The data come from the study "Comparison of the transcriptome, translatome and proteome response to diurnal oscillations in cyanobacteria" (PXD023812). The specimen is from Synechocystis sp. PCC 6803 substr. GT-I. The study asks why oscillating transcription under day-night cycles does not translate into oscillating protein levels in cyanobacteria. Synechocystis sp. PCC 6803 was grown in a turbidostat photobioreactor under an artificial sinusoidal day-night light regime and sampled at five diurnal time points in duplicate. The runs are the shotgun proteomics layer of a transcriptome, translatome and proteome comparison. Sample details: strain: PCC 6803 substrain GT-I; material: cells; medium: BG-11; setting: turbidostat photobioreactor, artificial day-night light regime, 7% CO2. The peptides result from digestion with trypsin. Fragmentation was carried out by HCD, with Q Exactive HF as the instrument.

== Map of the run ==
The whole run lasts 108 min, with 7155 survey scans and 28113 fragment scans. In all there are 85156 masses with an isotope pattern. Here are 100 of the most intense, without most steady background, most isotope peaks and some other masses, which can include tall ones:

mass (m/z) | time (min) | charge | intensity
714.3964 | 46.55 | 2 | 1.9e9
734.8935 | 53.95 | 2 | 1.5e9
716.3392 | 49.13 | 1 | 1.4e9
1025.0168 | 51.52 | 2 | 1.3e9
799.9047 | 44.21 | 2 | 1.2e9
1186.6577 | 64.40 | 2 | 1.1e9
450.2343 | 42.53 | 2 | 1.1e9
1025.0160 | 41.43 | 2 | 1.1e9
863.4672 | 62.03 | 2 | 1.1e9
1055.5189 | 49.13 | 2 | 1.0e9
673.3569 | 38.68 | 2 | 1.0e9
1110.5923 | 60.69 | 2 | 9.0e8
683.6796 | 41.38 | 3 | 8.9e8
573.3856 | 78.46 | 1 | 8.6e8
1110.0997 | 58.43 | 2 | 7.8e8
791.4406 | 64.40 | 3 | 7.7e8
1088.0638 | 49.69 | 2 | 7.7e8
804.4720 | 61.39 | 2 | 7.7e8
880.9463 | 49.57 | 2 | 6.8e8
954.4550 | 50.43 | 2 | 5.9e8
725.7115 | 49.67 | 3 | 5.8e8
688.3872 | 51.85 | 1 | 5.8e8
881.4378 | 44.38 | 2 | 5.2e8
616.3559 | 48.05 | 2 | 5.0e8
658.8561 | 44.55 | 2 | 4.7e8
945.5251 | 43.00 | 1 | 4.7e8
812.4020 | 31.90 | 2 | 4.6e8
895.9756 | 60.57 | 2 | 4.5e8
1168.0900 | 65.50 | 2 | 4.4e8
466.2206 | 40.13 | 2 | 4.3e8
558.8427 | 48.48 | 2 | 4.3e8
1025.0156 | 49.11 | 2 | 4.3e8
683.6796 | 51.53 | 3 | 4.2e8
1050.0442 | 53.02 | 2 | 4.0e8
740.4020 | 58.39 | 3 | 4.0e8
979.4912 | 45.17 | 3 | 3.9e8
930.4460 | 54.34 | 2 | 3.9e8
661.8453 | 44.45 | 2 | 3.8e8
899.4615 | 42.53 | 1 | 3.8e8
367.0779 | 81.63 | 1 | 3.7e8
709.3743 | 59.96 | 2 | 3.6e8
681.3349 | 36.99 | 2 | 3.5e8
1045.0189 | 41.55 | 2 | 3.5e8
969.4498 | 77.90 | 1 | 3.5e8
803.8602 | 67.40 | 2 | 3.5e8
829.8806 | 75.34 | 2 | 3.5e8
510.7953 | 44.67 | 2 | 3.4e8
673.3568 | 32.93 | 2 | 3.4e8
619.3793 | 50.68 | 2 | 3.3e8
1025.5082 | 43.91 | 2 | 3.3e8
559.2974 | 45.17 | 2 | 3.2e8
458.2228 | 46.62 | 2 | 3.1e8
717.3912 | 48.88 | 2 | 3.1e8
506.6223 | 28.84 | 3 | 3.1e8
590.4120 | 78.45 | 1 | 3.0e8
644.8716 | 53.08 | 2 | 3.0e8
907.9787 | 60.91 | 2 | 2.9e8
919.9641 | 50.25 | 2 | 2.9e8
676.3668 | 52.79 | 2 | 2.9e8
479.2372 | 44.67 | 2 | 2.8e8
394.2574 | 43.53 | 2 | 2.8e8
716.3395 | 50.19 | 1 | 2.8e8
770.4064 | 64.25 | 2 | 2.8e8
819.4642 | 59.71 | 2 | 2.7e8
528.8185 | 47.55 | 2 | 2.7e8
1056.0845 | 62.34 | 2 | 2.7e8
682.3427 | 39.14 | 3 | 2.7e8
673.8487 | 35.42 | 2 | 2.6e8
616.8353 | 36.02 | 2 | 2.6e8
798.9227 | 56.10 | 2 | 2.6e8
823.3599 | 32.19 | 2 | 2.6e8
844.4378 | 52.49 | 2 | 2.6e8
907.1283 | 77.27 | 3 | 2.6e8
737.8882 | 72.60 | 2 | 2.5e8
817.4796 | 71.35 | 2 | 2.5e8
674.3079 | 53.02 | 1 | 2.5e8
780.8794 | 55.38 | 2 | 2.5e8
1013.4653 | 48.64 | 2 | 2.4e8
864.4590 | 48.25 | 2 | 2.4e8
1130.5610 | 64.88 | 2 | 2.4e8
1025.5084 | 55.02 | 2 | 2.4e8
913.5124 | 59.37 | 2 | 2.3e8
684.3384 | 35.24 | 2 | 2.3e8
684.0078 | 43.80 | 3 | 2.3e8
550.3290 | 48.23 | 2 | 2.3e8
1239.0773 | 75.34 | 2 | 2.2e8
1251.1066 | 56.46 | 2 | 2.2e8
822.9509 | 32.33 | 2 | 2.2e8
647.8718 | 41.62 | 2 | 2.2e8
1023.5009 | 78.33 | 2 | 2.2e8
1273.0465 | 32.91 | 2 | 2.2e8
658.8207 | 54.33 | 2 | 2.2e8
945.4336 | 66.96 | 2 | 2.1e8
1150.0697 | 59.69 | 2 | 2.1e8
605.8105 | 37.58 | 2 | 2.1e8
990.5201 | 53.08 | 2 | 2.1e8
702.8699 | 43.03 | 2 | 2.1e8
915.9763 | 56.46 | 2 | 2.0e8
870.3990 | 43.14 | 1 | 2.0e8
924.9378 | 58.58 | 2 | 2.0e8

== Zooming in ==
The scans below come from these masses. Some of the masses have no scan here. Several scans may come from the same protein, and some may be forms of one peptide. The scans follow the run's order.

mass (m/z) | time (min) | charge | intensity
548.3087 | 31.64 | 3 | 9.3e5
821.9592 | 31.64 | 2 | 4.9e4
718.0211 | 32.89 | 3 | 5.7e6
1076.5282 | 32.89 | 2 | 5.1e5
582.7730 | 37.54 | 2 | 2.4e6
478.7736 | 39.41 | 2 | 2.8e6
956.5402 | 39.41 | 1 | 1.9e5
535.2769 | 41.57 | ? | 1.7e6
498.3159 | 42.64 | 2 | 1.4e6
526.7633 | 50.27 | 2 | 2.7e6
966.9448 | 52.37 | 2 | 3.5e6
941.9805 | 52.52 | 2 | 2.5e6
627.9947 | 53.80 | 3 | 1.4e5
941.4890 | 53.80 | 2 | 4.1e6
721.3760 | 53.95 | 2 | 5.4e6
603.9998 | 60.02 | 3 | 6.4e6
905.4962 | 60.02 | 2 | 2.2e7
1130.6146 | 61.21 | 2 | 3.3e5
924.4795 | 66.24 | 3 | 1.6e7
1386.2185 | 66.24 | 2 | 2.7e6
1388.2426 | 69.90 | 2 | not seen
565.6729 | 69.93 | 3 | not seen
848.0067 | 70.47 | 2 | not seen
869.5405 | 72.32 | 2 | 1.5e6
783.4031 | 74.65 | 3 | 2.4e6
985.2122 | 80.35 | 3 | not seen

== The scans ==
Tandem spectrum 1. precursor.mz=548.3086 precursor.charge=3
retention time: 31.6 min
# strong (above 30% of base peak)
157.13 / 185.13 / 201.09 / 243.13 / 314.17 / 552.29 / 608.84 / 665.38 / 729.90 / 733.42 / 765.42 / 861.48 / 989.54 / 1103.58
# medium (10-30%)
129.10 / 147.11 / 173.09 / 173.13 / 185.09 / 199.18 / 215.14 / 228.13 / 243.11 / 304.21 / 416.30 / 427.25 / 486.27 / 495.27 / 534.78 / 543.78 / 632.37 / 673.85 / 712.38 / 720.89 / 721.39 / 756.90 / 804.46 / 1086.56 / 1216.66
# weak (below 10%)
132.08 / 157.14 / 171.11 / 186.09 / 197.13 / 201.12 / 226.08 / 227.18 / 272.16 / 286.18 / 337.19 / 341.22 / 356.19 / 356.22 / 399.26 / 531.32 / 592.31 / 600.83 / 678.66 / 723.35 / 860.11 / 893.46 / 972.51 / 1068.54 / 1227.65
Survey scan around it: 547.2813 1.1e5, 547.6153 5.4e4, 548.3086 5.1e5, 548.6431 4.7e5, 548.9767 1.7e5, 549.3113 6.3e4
Explained peaks: 147.11 is y1+, 416.30 is y3+, 531.32 is y4+, 632.37 is y5+, 733.42 is y6+, 804.46 is y7+, 861.48 is y8+, 989.54 is y9+, 495.27 is y9++, 1103.58 is y10+, 552.29 is y10++, 1216.66 is y11+, 608.84 is y11++, 665.38 is y12++, 729.90 is y13++, 765.42 is y14++, 185.13 is b2+, 314.17 is b3+, 427.25 is b4+, 129.10 is y1-H2O+, 972.51 is y9-NH3+, 486.27 is y9-H2O++, 1086.56 is y10-NH3+, 543.78 is y10-NH3++, 720.89 is y13-H2O++, 721.39 is y13-NH3++, 756.90 is y14-NH3++, 157.13 is a2+, 286.18 is a3+, 399.26 is a4+, 173.09 is internal AT, 186.09 is internal QG, 199.18 is internal LI-CO, 201.09 is internal AE, 215.14 is internal EL-CO, 227.18 is internal LI, 228.13 is internal IN, 243.11 is internal NQ, 243.13 is internal EL, 341.22 is internal LIN, 356.19 is internal INQ, 356.22 is internal ELI
Candidate: IAELINQGATTDRIK
Probability correct: 99%
Runners-up: nothing close

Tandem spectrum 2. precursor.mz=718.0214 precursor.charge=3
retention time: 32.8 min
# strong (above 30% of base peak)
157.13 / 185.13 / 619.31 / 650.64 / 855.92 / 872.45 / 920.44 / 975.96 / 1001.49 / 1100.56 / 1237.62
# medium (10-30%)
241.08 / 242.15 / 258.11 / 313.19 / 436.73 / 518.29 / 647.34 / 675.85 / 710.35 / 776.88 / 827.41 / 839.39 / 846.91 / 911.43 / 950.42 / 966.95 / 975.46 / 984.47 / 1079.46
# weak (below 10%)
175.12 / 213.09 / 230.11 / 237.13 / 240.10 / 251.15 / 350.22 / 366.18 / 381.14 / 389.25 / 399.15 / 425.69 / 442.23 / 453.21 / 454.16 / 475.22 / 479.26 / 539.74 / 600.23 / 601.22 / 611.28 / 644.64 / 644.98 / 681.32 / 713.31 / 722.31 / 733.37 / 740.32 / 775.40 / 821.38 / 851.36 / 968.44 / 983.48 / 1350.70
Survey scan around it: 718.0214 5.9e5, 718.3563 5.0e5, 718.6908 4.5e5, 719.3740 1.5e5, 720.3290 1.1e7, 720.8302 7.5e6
Explained peaks: 175.12 is y1+, 389.25 is y3+, 518.29 is y4+, 647.34 is y5+, 775.40 is y6+, 872.45 is y7+, 436.73 is y7++, 1001.49 is y8+, 1100.56 is y9+, 1237.62 is y10+, 619.31 is y10++, 1350.70 is y11+, 675.85 is y11++, 733.37 is y12++, 776.88 is y13++, 827.41 is y14++, 855.92 is y15++, 920.44 is y16++, 984.47 is y17++, 185.13 is b2+, 313.19 is b3+, 442.23 is b4+, 983.48 is y8-H2O+, 846.91 is y15-H2O++, 911.43 is y16-H2O++, 975.46 is y17-H2O++, 975.96 is y17-NH3++, 157.13 is a2+, 230.11 is internal QE-CO, 237.13 is internal HV, 240.10 is internal QE-H2O, 242.15 is internal LQ, 251.15 is internal IH, 258.11 is internal QE, 350.22 is internal IHV, 366.18 is internal DIH, 453.21 is internal SDIH, 479.26 is internal IHVE
Candidate: ALQEGTSDIHVEPQEETLR
Probability correct: 99%
Runners-up: nothing close

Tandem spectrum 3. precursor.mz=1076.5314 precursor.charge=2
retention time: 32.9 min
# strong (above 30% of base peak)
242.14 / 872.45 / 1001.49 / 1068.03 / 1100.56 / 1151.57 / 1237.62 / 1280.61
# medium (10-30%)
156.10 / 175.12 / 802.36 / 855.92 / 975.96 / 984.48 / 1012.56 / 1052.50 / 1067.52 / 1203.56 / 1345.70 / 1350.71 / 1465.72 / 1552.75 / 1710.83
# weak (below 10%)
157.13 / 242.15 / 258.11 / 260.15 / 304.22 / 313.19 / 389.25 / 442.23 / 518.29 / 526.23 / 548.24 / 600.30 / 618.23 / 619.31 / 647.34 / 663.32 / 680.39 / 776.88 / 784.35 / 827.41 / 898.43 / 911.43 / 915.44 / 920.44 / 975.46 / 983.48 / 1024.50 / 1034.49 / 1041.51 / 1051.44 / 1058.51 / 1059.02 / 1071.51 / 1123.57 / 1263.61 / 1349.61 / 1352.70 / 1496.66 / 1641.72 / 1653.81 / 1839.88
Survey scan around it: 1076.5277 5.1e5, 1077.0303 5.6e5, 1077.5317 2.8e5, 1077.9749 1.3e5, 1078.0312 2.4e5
Same neutral mass as scan 2, at another charge and at about the same time. The peaks in common include that scan's y9+, y10+, y10++, y11+, y13++, y14++, y15++ and y16++.
Explained peaks: 175.12 is y1+, 389.25 is y3+, 518.29 is y4+, 647.34 is y5+, 872.45 is y7+, 1001.49 is y8+, 1100.56 is y9+, 1237.62 is y10+, 619.31 is y10++, 1350.71 is y11+, 1465.72 is y12+, 1552.75 is y13+, 776.88 is y13++, 1653.81 is y14+, 827.41 is y14++, 1710.83 is y15+, 855.92 is y15++, 1839.88 is y16+, 920.44 is y16++, 313.19 is b3+, 442.23 is b4+, 600.30 is b6+, 802.36 is b8+, 915.44 is b9+, 1052.50 is b10+, 1151.57 is b11+, 1280.61 is b12+, 983.48 is y8-H2O+, 911.43 is y16-H2O++, 975.46 is y17-H2O++, 975.96 is y17-NH3++, 784.35 is b8-H2O+, 1034.49 is b10-H2O+, 157.13 is a2+, 1024.50 is a10+, 1123.57 is a11+, 1067.52 is precursor-H2O++, 1068.03 is precursor-NH3++, 242.15 is internal LQ, 258.11 is internal QE
Candidate: ALQEGTSDIHVEPQEETLR
Probability correct: 99%
Runners-up: nothing close

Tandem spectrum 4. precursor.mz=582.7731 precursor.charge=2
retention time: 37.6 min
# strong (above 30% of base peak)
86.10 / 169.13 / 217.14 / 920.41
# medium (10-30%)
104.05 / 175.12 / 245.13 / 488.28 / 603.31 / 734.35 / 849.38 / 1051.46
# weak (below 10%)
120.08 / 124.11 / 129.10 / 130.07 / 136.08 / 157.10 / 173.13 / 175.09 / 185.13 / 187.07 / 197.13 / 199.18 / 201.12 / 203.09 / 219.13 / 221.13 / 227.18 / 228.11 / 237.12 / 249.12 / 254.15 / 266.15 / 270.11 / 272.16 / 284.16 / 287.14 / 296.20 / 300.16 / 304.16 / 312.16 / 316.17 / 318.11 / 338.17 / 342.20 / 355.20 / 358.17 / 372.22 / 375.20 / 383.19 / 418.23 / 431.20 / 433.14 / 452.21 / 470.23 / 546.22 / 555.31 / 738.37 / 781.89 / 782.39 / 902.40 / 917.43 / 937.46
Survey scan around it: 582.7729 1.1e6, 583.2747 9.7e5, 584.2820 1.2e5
Explained peaks: 175.12 is y1+, 304.16 is y2+, 375.20 is y3+, 488.28 is y4+, 603.31 is y5+, 734.35 is y6+, 849.38 is y7+, 920.41 is y8+, 1051.46 is y9+, 245.13 is b2+, 316.17 is b3+, 431.20 is b4+, 287.14 is y2-NH3+, 358.17 is y3-NH3+, 902.40 is y8-H2O+, 217.14 is a2+, 175.09 is internal MA-CO, 185.13 is internal IA, 187.07 is internal AD, 203.09 is internal MA, 300.16 is internal DIA, 318.11 is internal MAD, 433.14 is internal ADMD, 86.10 is immonium L/I, 104.05 is immonium M
Candidate: IMADMDIAER
Probability correct: 99%
Runners-up: nothing close

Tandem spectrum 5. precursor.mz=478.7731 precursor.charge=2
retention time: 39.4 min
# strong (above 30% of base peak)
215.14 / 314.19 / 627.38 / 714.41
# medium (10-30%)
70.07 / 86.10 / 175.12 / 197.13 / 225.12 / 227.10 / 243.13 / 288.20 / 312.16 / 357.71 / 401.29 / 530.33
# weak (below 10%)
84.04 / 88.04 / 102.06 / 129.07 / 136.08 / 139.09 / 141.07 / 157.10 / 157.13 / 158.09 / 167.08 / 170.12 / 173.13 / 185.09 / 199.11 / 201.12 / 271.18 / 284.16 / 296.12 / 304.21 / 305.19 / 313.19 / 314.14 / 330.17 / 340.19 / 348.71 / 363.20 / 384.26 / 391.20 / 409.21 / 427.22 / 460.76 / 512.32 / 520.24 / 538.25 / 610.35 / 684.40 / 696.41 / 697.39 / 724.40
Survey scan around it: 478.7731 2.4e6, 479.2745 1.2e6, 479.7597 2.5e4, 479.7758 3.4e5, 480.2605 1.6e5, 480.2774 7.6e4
Explained peaks: 175.12 is y1+, 288.20 is y2+, 401.29 is y3+, 530.33 is y4+, 627.38 is y5+, 314.19 is y5++, 714.41 is y6+, 357.71 is y6++, 243.13 is b2+, 330.17 is b3+, 427.22 is b4+, 158.09 is y1-NH3+, 271.18 is y2-NH3+, 384.26 is y3-NH3+, 512.32 is y4-H2O+, 610.35 is y5-NH3+, 305.19 is y5-H2O++, 696.41 is y6-H2O+, 697.39 is y6-NH3+, 348.71 is y6-H2O++, 225.12 is b2-H2O+, 312.16 is b3-H2O+, 409.21 is b4-H2O+, 538.25 is b5-H2O+, 102.06 is a1+, 215.14 is a2+, 157.10 is internal SP-CO, 167.08 is internal SP-H2O, 173.13 is internal LS-CO, 185.09 is internal SP, 199.11 is internal PE-CO, 201.12 is internal LS, 227.10 is internal PE, 296.12 is internal SPE-H2O, 314.14 is internal SPE, 340.19 is internal PEL, 70.07 is immonium P, 84.04 is immonium E-H2O, 86.10 is immonium L/I
Candidate: ELSPELLR
Probability correct: 99%
Runners-up: nothing close

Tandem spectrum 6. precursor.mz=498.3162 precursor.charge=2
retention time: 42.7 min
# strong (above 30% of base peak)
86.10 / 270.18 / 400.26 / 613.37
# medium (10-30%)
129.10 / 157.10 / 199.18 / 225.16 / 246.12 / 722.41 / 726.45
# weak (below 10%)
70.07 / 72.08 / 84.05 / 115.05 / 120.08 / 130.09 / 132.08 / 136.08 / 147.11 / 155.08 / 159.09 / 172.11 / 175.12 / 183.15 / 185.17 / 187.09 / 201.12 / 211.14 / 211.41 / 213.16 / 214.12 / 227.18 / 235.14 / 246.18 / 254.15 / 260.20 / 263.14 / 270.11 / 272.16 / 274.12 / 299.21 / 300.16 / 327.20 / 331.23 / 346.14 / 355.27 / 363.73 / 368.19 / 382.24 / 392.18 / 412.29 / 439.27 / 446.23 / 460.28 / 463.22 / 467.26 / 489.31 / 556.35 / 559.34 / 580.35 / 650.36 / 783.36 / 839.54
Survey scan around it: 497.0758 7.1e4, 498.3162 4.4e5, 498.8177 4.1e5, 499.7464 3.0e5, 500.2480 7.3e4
Explained peaks: 147.11 is y1+, 246.18 is y2+, 400.26 is y4+, 556.35 is y6+, 613.37 is y7+, 726.45 is y8+, 363.73 is y8++, 839.54 is y9+, 157.10 is b2+, 270.18 is b3+, 130.09 is y1-NH3+, 382.24 is y4-H2O+, 129.10 is a2+, 489.31 is precursor-H2O++, 115.05 is internal GG, 155.08 is internal PG, 185.17 is internal VL-CO, 199.18 is internal LL-CO, 213.16 is internal VL, 214.12 is internal GGV, 227.18 is internal LL, 254.15 is internal GVP, 327.20 is internal LGGV, 70.07 is immonium P, 72.08 is immonium V, 86.10 is immonium L/I
Candidate: GVLLGGVPGVK
Probability correct: 99%
Runners-up: nothing close

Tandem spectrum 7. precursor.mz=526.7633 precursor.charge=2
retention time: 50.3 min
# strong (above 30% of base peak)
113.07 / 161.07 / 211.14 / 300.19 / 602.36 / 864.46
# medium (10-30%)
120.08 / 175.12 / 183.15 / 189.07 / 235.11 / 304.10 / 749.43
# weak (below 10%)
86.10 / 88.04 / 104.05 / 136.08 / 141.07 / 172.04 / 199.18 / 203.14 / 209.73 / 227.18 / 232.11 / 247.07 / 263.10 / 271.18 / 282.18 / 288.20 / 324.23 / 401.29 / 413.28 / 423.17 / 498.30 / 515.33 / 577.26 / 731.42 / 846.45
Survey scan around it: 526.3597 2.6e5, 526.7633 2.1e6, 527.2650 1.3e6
Explained peaks: 175.12 is y1+, 288.20 is y2+, 401.29 is y3+, 515.33 is y4+, 602.36 is y5+, 749.43 is y6+, 864.46 is y7+, 189.07 is b2+, 304.10 is b3+, 271.18 is y2-NH3+, 498.30 is y4-NH3+, 731.42 is y6-H2O+, 846.45 is y7-H2O+, 161.07 is a2+, 199.18 is internal IL-CO, 227.18 is internal IL, 235.11 is internal FS, 247.07 is internal MD, 263.10 is internal DF, 86.10 is immonium L/I, 88.04 is immonium D, 104.05 is immonium M, 120.08 is immonium F
Candidate: GMDFSNILR
Probability correct: 99%
Runners-up: nothing close

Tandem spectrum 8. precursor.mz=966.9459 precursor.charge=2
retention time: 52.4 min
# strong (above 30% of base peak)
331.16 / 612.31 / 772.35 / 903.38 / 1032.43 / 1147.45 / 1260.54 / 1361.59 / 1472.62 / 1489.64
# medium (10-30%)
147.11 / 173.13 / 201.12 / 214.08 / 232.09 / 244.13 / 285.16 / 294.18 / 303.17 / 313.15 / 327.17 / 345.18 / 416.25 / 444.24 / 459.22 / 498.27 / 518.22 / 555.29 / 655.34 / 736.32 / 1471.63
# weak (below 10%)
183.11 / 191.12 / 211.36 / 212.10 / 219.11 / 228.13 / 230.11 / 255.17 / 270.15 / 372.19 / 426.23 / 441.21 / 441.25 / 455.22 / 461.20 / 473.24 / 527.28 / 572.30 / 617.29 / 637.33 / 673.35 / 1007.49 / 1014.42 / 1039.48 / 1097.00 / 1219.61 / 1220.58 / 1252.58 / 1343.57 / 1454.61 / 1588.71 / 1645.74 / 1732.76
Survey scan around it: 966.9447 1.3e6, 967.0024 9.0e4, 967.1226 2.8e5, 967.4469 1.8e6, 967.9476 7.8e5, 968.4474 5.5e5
Explained peaks: 147.11 is y1+, 294.18 is y2+, 441.25 is y3+, 498.27 is y4+, 555.29 is y5+, 612.31 is y6+, 772.35 is y7+, 903.38 is y8+, 1032.43 is y9+, 1147.45 is y10+, 1260.54 is y11+, 1361.59 is y12+, 1489.64 is y13+, 1588.71 is y14+, 1645.74 is y15+, 1732.76 is y16+, 201.12 is b2+, 345.18 is b4+, 444.24 is b5+, 572.30 is b6+, 673.35 is b7+, 1014.42 is y9-H2O+, 1343.57 is y12-H2O+, 1471.63 is y13-H2O+, 1472.62 is y13-NH3+, 736.32 is y13-H2O++, 183.11 is b2-H2O+, 270.15 is b3-H2O+, 327.17 is b4-H2O+, 426.23 is b5-H2O+, 655.34 is b7-H2O+, 173.13 is a2+, 416.25 is a5+, 212.10 is internal QT-H2O, 214.08 is internal SSG-H2O, 228.13 is internal VQ, 230.11 is internal QT, 232.09 is internal SSG, 244.13 is internal SGV, 285.16 is internal GVQ, 331.16 is internal SSGV, 372.19 is internal SGVQ
Candidate: ISSGVQTLDEMC(cam)GGGFFK
Probability correct: 99%
Runners-up: nothing close

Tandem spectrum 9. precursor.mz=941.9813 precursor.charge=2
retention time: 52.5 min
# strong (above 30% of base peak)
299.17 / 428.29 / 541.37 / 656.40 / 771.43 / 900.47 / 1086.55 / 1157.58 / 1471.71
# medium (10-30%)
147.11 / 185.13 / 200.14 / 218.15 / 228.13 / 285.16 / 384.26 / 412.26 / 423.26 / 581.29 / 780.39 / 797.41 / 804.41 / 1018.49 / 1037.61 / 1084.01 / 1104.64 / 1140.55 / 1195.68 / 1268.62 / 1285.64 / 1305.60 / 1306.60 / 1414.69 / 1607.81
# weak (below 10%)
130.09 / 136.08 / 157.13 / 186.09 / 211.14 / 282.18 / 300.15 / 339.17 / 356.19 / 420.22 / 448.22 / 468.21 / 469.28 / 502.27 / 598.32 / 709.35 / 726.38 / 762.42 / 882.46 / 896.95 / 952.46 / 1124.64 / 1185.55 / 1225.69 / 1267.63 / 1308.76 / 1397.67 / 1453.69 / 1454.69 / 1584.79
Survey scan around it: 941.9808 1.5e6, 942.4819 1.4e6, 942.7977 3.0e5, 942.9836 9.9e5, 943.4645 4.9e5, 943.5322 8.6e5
Explained peaks: 147.11 is y1+, 218.15 is y2+, 428.29 is y4+, 541.37 is y5+, 656.40 is y6+, 771.43 is y7+, 900.47 is y8+, 1086.55 is y9+, 1157.58 is y10+, 1285.64 is y11+, 1414.69 is y12+, 1471.71 is y13+, 1584.79 is y14+, 185.13 is b2+, 299.17 is b3+, 412.26 is b4+, 469.28 is b5+, 598.32 is b6+, 726.38 is b7+, 797.41 is b8+, 130.09 is y1-NH3+, 200.14 is y2-H2O+, 882.46 is y8-H2O+, 1140.55 is y10-NH3+, 1267.63 is y11-H2O+, 1268.62 is y11-NH3+, 1453.69 is y13-H2O+, 1454.69 is y13-NH3+, 581.29 is b6-NH3+, 709.35 is b7-NH3+, 780.39 is b8-NH3+, 157.13 is a2+, 384.26 is a4+, 186.09 is internal AN, 211.14 is internal LP, 228.13 is internal NL, 282.18 is internal PLA, 285.16 is internal NLG, 300.15 is internal LGE, 356.19 is internal ANLG
Candidate: LANLGEQAWEN(deam)DLPLAK
Probability correct: 99%
Runners-up: nothing close

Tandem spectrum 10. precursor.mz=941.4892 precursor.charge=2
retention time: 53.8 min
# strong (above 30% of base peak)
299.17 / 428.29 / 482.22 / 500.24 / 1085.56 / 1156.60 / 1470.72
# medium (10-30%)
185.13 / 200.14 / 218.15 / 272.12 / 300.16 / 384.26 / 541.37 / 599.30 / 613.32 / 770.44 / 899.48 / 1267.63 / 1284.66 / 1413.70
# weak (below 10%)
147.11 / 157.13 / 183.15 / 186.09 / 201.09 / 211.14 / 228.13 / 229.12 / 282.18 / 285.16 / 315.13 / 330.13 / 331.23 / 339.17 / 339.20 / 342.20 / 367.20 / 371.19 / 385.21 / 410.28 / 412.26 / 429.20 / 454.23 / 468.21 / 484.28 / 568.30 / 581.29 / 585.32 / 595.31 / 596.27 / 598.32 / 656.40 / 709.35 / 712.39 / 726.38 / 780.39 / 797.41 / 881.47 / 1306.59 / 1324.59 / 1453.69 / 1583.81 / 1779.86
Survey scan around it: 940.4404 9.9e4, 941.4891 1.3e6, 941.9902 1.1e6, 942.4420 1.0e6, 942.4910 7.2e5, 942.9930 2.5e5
Relative to scan 9, the neutral mass is about 0.98 Da lighter. The peaks in common include that scan's b6+, b7+, b8+, y1+, y2+, y4+, y5+ and y6+. Shifted by that mass: that scan's y7+ to 770.44, y8+ to 899.48, y9+ to 1085.56, y10+ to 1156.60, y11+ to 1284.66.
Explained peaks: 147.11 is y1+, 218.15 is y2+, 331.23 is y3+, 428.29 is y4+, 541.37 is y5+, 656.40 is y6+, 770.44 is y7+, 899.48 is y8+, 1085.56 is y9+, 1156.60 is y10+, 1284.66 is y11+, 1413.70 is y12+, 1470.72 is y13+, 1583.81 is y14+, 185.13 is b2+, 299.17 is b3+, 412.26 is b4+, 598.32 is b6+, 726.38 is b7+, 797.41 is b8+, 200.14 is y2-H2O+, 410.28 is y4-H2O+, 881.47 is y8-H2O+, 1267.63 is y11-NH3+, 1453.69 is y13-NH3+, 581.29 is b6-NH3+, 709.35 is b7-NH3+, 780.39 is b8-NH3+, 1324.59 is b12-NH3+, 157.13 is a2+, 384.26 is a4+, 183.15 is internal LP-CO, 186.09 is internal AN, 211.14 is internal LP, 228.13 is internal NL, 229.12 is internal DL, 282.18 is internal PLA, 285.16 is internal NLG, 300.16 is internal LGE, 315.13 is internal GEQ
Candidate: LANLGEQAWENDLPLAK
Probability correct: 99%
Runners-up: nothing close

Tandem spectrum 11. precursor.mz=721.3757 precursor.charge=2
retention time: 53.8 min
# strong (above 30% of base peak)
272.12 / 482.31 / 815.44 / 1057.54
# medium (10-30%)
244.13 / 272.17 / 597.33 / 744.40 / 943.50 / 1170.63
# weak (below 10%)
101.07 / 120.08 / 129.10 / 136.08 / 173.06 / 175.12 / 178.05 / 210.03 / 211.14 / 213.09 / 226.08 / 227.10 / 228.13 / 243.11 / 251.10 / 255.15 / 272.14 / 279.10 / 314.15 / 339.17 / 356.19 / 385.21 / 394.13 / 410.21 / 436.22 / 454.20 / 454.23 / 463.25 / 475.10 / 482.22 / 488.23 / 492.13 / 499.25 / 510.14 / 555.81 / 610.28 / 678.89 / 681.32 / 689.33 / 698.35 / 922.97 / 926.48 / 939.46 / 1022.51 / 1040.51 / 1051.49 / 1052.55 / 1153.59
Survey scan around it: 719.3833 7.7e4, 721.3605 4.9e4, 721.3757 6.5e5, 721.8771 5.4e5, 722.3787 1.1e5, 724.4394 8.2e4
Explained peaks: 175.12 is y1+, 272.17 is y2+, 482.31 is y4+, 597.33 is y5+, 744.40 is y6+, 815.44 is y7+, 943.50 is y8+, 1057.54 is y9+, 1170.63 is y10+, 173.06 is b2+, 272.12 is b3+, 385.21 is b4+, 499.25 is b5+, 698.35 is b7+, 255.15 is y2-NH3+, 926.48 is y8-NH3+, 463.25 is y8-H2O++, 1040.51 is y9-NH3+, 1153.59 is y10-NH3+, 482.22 is b5-NH3+, 610.28 is b6-NH3+, 681.32 is b7-NH3+, 244.13 is a3+, 211.14 is internal PL, 213.09 is internal DP, 228.13 is internal LN, 243.11 is internal NQ, 314.15 is internal NQA, 356.19 is internal LNQ, 101.07 is immonium Q, 120.08 is immonium F
Candidate: DGVLNQAFDPLPR
Probability correct: 99%
Runners-up: nothing close

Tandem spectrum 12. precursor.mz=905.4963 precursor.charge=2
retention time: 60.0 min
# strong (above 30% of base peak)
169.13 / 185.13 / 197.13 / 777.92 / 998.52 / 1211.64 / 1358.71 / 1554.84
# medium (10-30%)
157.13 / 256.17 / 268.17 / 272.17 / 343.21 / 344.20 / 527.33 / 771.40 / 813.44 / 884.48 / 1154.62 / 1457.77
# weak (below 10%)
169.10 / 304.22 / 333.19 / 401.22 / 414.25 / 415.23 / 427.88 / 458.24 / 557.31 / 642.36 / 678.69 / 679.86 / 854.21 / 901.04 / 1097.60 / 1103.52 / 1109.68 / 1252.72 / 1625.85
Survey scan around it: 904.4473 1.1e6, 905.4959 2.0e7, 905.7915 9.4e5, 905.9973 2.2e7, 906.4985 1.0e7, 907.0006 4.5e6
Explained peaks: 272.17 is y2+, 343.21 is y3+, 414.25 is y4+, 527.33 is y5+, 642.36 is y6+, 771.40 is y7+, 884.48 is y8+, 998.52 is y9+, 1097.60 is y10+, 1154.62 is y11+, 1211.64 is y12+, 1358.71 is y13+, 679.86 is y13++, 1457.77 is y14+, 777.92 is y15++, 813.44 is y16++, 185.13 is b2+, 256.17 is b3+, 157.13 is a2+, 169.10 is internal AP, 169.13 is internal PV-CO, 197.13 is internal PV, 268.17 is internal APV, 344.20 is internal PVF, 401.22 is internal PVFG, 415.23 is internal APVF, 458.24 is internal PVFGG, 557.31 is internal PVFGGV
Candidate: AIAPVFGGVNLEDIAAPR
Probability correct: 99%
Runners-up: nothing close

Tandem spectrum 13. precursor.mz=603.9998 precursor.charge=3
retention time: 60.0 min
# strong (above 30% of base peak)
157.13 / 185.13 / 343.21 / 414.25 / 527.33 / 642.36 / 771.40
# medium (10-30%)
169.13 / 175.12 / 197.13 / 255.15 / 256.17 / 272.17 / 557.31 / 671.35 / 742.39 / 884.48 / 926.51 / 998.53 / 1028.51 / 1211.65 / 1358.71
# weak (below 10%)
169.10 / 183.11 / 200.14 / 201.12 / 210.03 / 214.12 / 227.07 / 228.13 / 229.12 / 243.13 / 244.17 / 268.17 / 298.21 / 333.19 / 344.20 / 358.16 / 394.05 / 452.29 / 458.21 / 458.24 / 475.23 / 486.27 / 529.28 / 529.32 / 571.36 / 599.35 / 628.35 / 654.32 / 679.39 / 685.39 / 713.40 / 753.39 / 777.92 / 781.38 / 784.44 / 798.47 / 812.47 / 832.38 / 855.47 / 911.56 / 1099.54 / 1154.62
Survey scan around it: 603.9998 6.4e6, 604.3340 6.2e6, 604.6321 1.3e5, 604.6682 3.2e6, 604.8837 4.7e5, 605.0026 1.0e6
Same neutral mass as scan 12, in a different charge state and at about the same time. Shared peaks include scan 12's y6+, y7+, y8+, y9+, y11+, y12+, y13+ and y15++.
Explained peaks: 175.12 is y1+, 272.17 is y2+, 343.21 is y3+, 414.25 is y4+, 527.33 is y5+, 642.36 is y6+, 771.40 is y7+, 884.48 is y8+, 998.53 is y9+, 1154.62 is y11+, 1211.65 is y12+, 1358.71 is y13+, 777.92 is y15++, 185.13 is b2+, 256.17 is b3+, 452.29 is b5+, 599.35 is b6+, 713.40 is b8+, 812.47 is b9+, 926.51 is b10+, 255.15 is y2-NH3+, 753.39 is y7-H2O+, 671.35 is y13-NH3++, 157.13 is a2+, 571.36 is a6+, 169.10 is internal AP, 169.13 is internal PV-CO, 197.13 is internal PV, 200.14 is internal NL-CO, 201.12 is internal DI-CO, 214.12 is internal VN, 228.13 is internal NL, 229.12 is internal DI, 243.13 is internal LE, 268.17 is internal APV, 344.20 is internal PVF, 358.16 is internal LED, 458.24 is internal PVFGG, 557.31 is internal PVFGGV
Candidate: AIAPVFGGVNLEDIAAPR
Probability correct: 99%
Runners-up: nothing close
Likely also present: LALLLNVIDPK, charge 2, m/z 604.88; its peaks: 244.17 is y2+, 298.21 is b3+, 685.39 is y6+, 798.47 is y7+, 911.56 is y8+

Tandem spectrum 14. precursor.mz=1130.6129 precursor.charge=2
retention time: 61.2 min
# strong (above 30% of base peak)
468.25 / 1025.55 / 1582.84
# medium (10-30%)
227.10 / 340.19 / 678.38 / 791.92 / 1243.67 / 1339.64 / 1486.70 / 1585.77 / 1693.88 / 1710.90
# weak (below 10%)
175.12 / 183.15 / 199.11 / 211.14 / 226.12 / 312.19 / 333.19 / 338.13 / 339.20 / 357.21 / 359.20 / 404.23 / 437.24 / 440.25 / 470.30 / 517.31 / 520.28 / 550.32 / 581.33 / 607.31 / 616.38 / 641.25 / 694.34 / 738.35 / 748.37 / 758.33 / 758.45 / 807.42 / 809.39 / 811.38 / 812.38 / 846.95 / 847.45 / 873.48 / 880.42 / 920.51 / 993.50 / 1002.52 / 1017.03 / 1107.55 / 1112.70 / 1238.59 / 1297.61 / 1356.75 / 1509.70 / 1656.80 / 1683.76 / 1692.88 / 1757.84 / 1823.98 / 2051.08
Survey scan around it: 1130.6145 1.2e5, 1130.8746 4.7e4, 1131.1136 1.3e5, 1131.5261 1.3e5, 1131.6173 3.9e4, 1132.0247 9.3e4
Explained peaks: 175.12 is y1+, 333.19 is y3+, 404.23 is y4+, 517.31 is y5+, 616.38 is y6+, 758.45 is y8+, 873.48 is y9+, 1002.52 is y10+, 1243.67 is y12+, 1356.75 is y13+, 1582.84 is y15+, 791.92 is y15++, 1710.90 is y16+, 1823.98 is y17+, 1025.55 is y19++, 211.14 is b2+, 437.24 is b4+, 550.32 is b5+, 678.38 is b6+, 1692.88 is y16-H2O+, 1693.88 is y16-NH3+, 846.95 is y16-H2O++, 847.45 is y16-NH3++, 1017.03 is y19-NH3++, 183.15 is a2+, 199.11 is internal PE-CO, 226.12 is internal QP, 227.10 is internal PE, 339.20 is internal IQP, 340.19 is internal IPE, 468.25 is internal PEIQ, 581.33 is internal PELIQ, 694.34 is internal PEIQPE
Candidate: PIPEIQPELIQEDAAVIATGR
Probability correct: 99%
Runners-up: nothing close

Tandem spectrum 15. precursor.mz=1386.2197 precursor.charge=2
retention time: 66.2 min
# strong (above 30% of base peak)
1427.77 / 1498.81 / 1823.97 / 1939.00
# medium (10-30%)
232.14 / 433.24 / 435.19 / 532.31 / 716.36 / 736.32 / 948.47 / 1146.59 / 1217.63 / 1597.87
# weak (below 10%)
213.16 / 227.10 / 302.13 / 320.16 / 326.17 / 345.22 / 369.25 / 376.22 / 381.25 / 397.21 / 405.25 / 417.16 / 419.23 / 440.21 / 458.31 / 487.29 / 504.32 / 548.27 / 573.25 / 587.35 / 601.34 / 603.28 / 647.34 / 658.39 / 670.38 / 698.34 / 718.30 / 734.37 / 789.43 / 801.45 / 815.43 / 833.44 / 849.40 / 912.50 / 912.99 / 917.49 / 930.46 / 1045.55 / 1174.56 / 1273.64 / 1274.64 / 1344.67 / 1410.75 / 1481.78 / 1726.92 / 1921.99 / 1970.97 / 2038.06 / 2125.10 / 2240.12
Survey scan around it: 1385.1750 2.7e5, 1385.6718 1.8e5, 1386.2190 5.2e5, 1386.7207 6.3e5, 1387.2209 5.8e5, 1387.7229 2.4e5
Explained peaks: 232.14 is y2+, 345.22 is y3+, 458.31 is y4+, 587.35 is y5+, 658.39 is y6+, 789.43 is y7+, 917.49 is y8+, 1045.55 is y9+, 1146.59 is y10+, 1217.63 is y11+, 1427.77 is y13+, 1498.81 is y14+, 1597.87 is y15+, 1823.97 is y17+, 1939.00 is y18+, 2038.06 is y19+, 2125.10 is y20+, 2240.12 is y21+, 213.16 is b2+, 376.22 is b3+, 433.24 is b4+, 532.31 is b5+, 647.34 is b6+, 734.37 is b7+, 833.44 is b8+, 948.47 is b9+, 1174.56 is b11+, 1273.64 is b12+, 1344.67 is b13+, 1410.75 is y13-NH3+, 1481.78 is y14-NH3+, 716.36 is b7-H2O+, 815.43 is b8-H2O+, 930.46 is b9-H2O+, 405.25 is a4+, 504.32 is a5+, 227.10 is internal PE, 302.13 is internal VDS, 320.16 is internal YGV, 326.17 is internal PEV, 381.25 is internal VAPI, 397.21 is internal PEVA, 417.16 is internal DSVD, 435.19 is internal YGVD, 1274.64 is b12+ 13C
Candidate: VLYGVDSVDPEVAPIATQQMAELIGR
Probability correct: 99%
Runners-up: nothing close

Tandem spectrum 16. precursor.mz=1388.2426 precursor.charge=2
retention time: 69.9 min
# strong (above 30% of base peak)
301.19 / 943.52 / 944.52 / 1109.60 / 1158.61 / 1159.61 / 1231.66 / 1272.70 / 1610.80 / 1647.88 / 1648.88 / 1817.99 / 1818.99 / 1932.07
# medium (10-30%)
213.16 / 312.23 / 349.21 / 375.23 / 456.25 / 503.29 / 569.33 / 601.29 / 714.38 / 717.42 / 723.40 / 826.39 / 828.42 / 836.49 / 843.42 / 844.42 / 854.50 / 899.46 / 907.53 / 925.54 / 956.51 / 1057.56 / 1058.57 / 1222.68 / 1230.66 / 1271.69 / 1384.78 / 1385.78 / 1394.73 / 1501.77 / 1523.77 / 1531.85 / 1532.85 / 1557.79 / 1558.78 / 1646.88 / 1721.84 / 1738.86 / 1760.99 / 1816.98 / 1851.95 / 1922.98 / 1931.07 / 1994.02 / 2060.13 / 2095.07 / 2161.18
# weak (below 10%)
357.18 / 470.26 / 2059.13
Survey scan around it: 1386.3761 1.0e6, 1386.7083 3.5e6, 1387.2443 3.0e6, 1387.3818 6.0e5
Explained peaks: 375.23 is y3+, 503.29 is y4+, 717.42 is y6+, 943.52 is y8+, 1057.56 is y9+, 1158.61 is y10+, 1271.69 is y11+, 1384.78 is y12+, 1531.85 is y13+, 1646.88 is y14+, 1816.98 is y16+, 456.25 is b4+, 843.42 is b8+, 956.51 is b9+, 826.39 is b8-NH3+, 844.42 is b8+ 13C, 944.52 is y8+ 13C, 1058.57 is y9+ 13C, 1159.61 is y10+ 13C, 1272.70 is y11+ 13C, 1385.78 is y12+ 13C, 1532.85 is y13+ 13C, 1647.88 is y14+ 13C, 1648.88 is y14+ 13C2, 1817.99 is y16+ 13C, 1818.99 is y16+ 13C2
Candidate: ILDNSATQLGLDFLITNPETLQTVR picked at isotope +3
Probability correct: 99%
Runners-up: nothing close

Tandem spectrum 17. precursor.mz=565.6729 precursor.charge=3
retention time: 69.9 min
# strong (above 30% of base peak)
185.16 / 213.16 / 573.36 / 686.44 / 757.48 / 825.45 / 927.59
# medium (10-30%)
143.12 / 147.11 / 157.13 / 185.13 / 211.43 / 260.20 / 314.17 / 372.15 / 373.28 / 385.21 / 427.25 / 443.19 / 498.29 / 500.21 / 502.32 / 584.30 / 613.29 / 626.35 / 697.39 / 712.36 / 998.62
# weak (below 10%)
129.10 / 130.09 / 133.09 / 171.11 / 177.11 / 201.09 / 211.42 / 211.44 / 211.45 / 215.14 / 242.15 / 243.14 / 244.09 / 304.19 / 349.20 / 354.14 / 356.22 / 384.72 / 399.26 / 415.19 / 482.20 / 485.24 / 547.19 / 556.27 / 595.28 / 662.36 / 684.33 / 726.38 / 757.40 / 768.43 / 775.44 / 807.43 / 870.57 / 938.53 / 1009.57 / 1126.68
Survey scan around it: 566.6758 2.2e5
Explained peaks: 147.11 is y1+, 260.20 is y2+, 373.28 is y3+, 502.32 is y4+, 573.36 is y5+, 686.44 is y6+, 757.48 is y7+, 870.57 is y8+, 927.59 is y9+, 998.62 is y10+, 1126.68 is y12+, 213.16 is b2+, 498.29 is b5+, 626.35 is b7+, 697.39 is b8+, 768.43 is b9+, 825.45 is b10+, 938.53 is b11+, 1009.57 is b12+, 129.10 is y1-H2O+, 130.09 is y1-NH3+, 807.43 is b10-H2O+, 185.16 is a2+, 143.12 is internal GL-CO, 157.13 is internal LA-CO, 171.11 is internal GL, 185.13 is internal LA, 201.09 is internal AE, 215.14 is internal EL-CO, 242.15 is internal AGL, 243.14 is internal EL, 244.09 is internal N(deam)GA, 314.17 is internal IAE, 356.22 is internal ELL, 385.21 is internal VIN(deam)G, 427.25 is internal IAEL
Candidate: IVIN(deam)GAGAAGLAIAELLK
Probability correct: 95%
Runners-up: nothing close

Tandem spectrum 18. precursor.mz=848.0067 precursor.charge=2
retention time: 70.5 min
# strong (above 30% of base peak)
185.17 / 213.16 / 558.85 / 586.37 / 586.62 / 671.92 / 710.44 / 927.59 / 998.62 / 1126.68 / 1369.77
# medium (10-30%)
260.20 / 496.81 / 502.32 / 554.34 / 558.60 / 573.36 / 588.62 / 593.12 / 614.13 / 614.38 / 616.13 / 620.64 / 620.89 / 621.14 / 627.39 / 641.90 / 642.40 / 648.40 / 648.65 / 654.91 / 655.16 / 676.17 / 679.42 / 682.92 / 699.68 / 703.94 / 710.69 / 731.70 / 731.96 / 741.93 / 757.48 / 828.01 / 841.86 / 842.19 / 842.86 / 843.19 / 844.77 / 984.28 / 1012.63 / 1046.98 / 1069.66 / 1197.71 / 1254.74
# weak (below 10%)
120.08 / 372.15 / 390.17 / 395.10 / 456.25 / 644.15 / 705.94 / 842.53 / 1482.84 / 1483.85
The same neutral mass as scan 17, at another charge. Shared peaks include scan 17's b2+, y2+, y4+, y5+, y7+, y9+, y10+ and y12+.
Explained peaks: 260.20 is y2+, 502.32 is y4+, 573.36 is y5+, 757.48 is y7+, 927.59 is y9+, 998.62 is y10+, 1069.66 is y11+, 1126.68 is y12+, 1197.71 is y13+, 1254.74 is y14+, 1369.77 is y15+, 1482.84 is y16+, 741.93 is y16++, 213.16 is b2+, 185.17 is a2+, 1483.85 is y16+ 13C
Candidate: IVIN(deam)GAGAAGLAIAELLK
Probability correct: 99%
Runners-up: nothing close

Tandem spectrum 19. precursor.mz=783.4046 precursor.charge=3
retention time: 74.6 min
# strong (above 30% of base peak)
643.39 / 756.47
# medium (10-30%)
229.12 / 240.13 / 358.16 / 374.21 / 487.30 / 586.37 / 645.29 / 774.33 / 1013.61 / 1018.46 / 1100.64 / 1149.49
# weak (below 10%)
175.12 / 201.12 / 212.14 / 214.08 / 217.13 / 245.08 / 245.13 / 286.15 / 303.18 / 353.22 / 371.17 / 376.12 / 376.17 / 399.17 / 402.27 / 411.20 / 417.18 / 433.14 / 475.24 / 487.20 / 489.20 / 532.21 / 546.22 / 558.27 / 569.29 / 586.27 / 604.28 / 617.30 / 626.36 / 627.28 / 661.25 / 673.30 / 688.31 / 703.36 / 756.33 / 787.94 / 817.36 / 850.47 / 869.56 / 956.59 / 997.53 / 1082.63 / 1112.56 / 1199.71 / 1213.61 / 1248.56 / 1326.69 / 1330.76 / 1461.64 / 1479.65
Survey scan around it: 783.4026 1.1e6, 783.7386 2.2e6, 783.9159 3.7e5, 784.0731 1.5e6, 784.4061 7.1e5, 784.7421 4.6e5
Explained peaks: 175.12 is y1+, 303.18 is y2+, 374.21 is y3+, 487.30 is y4+, 586.37 is y5+, 643.39 is y6+, 756.47 is y7+, 869.56 is y8+, 956.59 is y9+, 1013.61 is y10+, 1100.64 is y11+, 1199.71 is y12+, 1330.76 is y13+, 787.94 is y15++, 229.12 is b2+, 358.16 is b3+, 489.20 is b4+, 546.22 is b5+, 645.29 is b6+, 774.33 is b7+, 1018.46 is b9+, 1149.49 is b10+, 1248.56 is b11+, 1479.65 is b14+, 286.15 is y2-NH3+, 626.36 is y6-NH3+, 1082.63 is y11-H2O+, 627.28 is b6-H2O+, 756.33 is b7-H2O+, 1461.64 is b14-H2O+, 201.12 is a2+, 617.30 is a6+, 217.13 is internal PF-CO, 245.08 is internal DE, 245.13 is internal PF, 376.12 is internal DEM, 376.17 is internal PFM, 417.18 is internal EMGV, 433.14 is internal DEMG, 475.24 is internal PFMV
Candidate: LDEMGVEPFMVSGSLLGVLAQR
Probability correct: 99%
Runners-up: nothing close

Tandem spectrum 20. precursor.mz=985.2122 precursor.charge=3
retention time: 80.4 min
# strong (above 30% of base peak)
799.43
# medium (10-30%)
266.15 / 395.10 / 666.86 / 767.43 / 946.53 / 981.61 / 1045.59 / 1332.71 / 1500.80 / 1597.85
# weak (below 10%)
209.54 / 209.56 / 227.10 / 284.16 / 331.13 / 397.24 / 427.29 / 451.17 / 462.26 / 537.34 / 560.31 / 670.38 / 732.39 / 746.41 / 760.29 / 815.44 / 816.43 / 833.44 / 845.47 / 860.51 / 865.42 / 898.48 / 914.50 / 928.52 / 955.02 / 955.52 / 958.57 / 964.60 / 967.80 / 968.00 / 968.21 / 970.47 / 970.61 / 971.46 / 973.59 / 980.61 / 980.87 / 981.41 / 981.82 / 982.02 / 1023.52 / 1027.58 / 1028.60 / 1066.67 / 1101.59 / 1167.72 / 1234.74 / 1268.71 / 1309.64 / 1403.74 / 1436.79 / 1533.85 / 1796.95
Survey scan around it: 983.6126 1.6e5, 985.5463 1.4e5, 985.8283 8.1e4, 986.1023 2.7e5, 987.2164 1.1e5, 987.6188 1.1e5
Explained peaks: 462.26 is y4+, 860.51 is y8+, 973.59 is y9+, 1332.71 is y12+, 666.86 is y12++, 1403.74 is y13+, 1500.80 is y14+, 1597.85 is y15+, 799.43 is y15++, 898.48 is y17++, 955.02 is y18++, 670.38 is b7+, 833.44 is b8+, 946.53 is b9+, 1045.59 is b10+, 1268.71 is y12-CH4SO+, 1436.79 is y14-CH4SO+, 1533.85 is y15-CH4SO+, 767.43 is y15-CH4SO++, 537.34 is b6-H2O+, 815.44 is b8-H2O+, 928.52 is b9-H2O+, 1027.58 is b10-H2O+, 266.15 is internal PPA, 955.52 is y18++ 13C
Candidate: TVIGLADYLVLPTPPAPM(ox)DLTALIDTVK
Probability correct: 90%
Runners-up: nothing close

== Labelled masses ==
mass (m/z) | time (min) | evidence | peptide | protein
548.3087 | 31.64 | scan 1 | IAELINQGATTDRIK | gspE
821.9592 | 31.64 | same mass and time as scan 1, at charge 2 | IAELINQGATTDRIK | gspE
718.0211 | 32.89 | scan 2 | ALQEGTSDIHVEPQEETLR | gspE
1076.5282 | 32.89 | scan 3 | ALQEGTSDIHVEPQEETLR | gspE
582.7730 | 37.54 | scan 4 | IMADMDIAER | gspE
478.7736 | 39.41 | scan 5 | ELSPELLR | gspE
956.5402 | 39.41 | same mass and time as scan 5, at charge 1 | ELSPELLR | gspE
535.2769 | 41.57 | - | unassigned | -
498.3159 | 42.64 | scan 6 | GVLLGGVPGVK | Alanine dehydrogenase (P72775)
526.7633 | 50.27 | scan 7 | GMDFSNILR | gspE
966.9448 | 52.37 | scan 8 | ISSGVQTLDEMC(cam)GGGFFK | kaiC1
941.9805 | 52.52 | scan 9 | LANLGEQAWEN(deam)DLPLAK | Alanine dehydrogenase (P72775)
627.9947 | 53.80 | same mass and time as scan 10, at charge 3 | LANLGEQAWENDLPLAK | Alanine dehydrogenase (P72775)
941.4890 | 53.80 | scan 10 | LANLGEQAWENDLPLAK | Alanine dehydrogenase (P72775)
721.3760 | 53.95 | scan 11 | DGVLNQAFDPLPR | gspE
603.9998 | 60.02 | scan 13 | AIAPVFGGVNLEDIAAPR | Malic enzyme (P72661)
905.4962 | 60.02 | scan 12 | AIAPVFGGVNLEDIAAPR | Malic enzyme (P72661)
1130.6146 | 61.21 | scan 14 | PIPEIQPELIQEDAAVIATGR | Malic enzyme (P72661)
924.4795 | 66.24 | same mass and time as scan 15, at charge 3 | VLYGVDSVDPEVAPIATQQMAELIGR | gspE
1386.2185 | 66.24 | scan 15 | VLYGVDSVDPEVAPIATQQMAELIGR | gspE
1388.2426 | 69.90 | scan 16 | ILDNSATQLGLDFLITNPETLQTVR picked at isotope +3 | gspE
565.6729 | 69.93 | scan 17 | IVIN(deam)GAGAAGLAIAELLK | Malic enzyme (P72661)
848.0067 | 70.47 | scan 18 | IVIN(deam)GAGAAGLAIAELLK | Malic enzyme (P72661)
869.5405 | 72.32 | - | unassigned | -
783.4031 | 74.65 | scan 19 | LDEMGVEPFMVSGSLLGVLAQR | gspE
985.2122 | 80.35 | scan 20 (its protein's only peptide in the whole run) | TVIGLADYLVLPTPPAPM(ox)DLTALIDTVK | Slr0110 protein (Q55886) (rests on one peptide)

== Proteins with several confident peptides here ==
- Scans 1, 2, 3, 4, 5, 7, 11, 15, 16 and 19: 9 peptides of General secretion pathway protein E (gspE, Q55155). These scans cover residues 62-69, 81-106, 244-262, 268-280, 292-301, 337-361, 423-431, 481-502 and 582-596 of its 672 residues.
- Scans 6, 9 and 10: 2 peptides of Alanine dehydrogenase (sll1682, P72775). These scans cover residues 156-166 and 323-339 of its 360 residues.
- Scans 12, 13, 14, 17 and 18: 3 peptides of Malic enzyme (me, P72661). These scans cover residues 201-218, 266-283 and 360-380 of its 463 residues.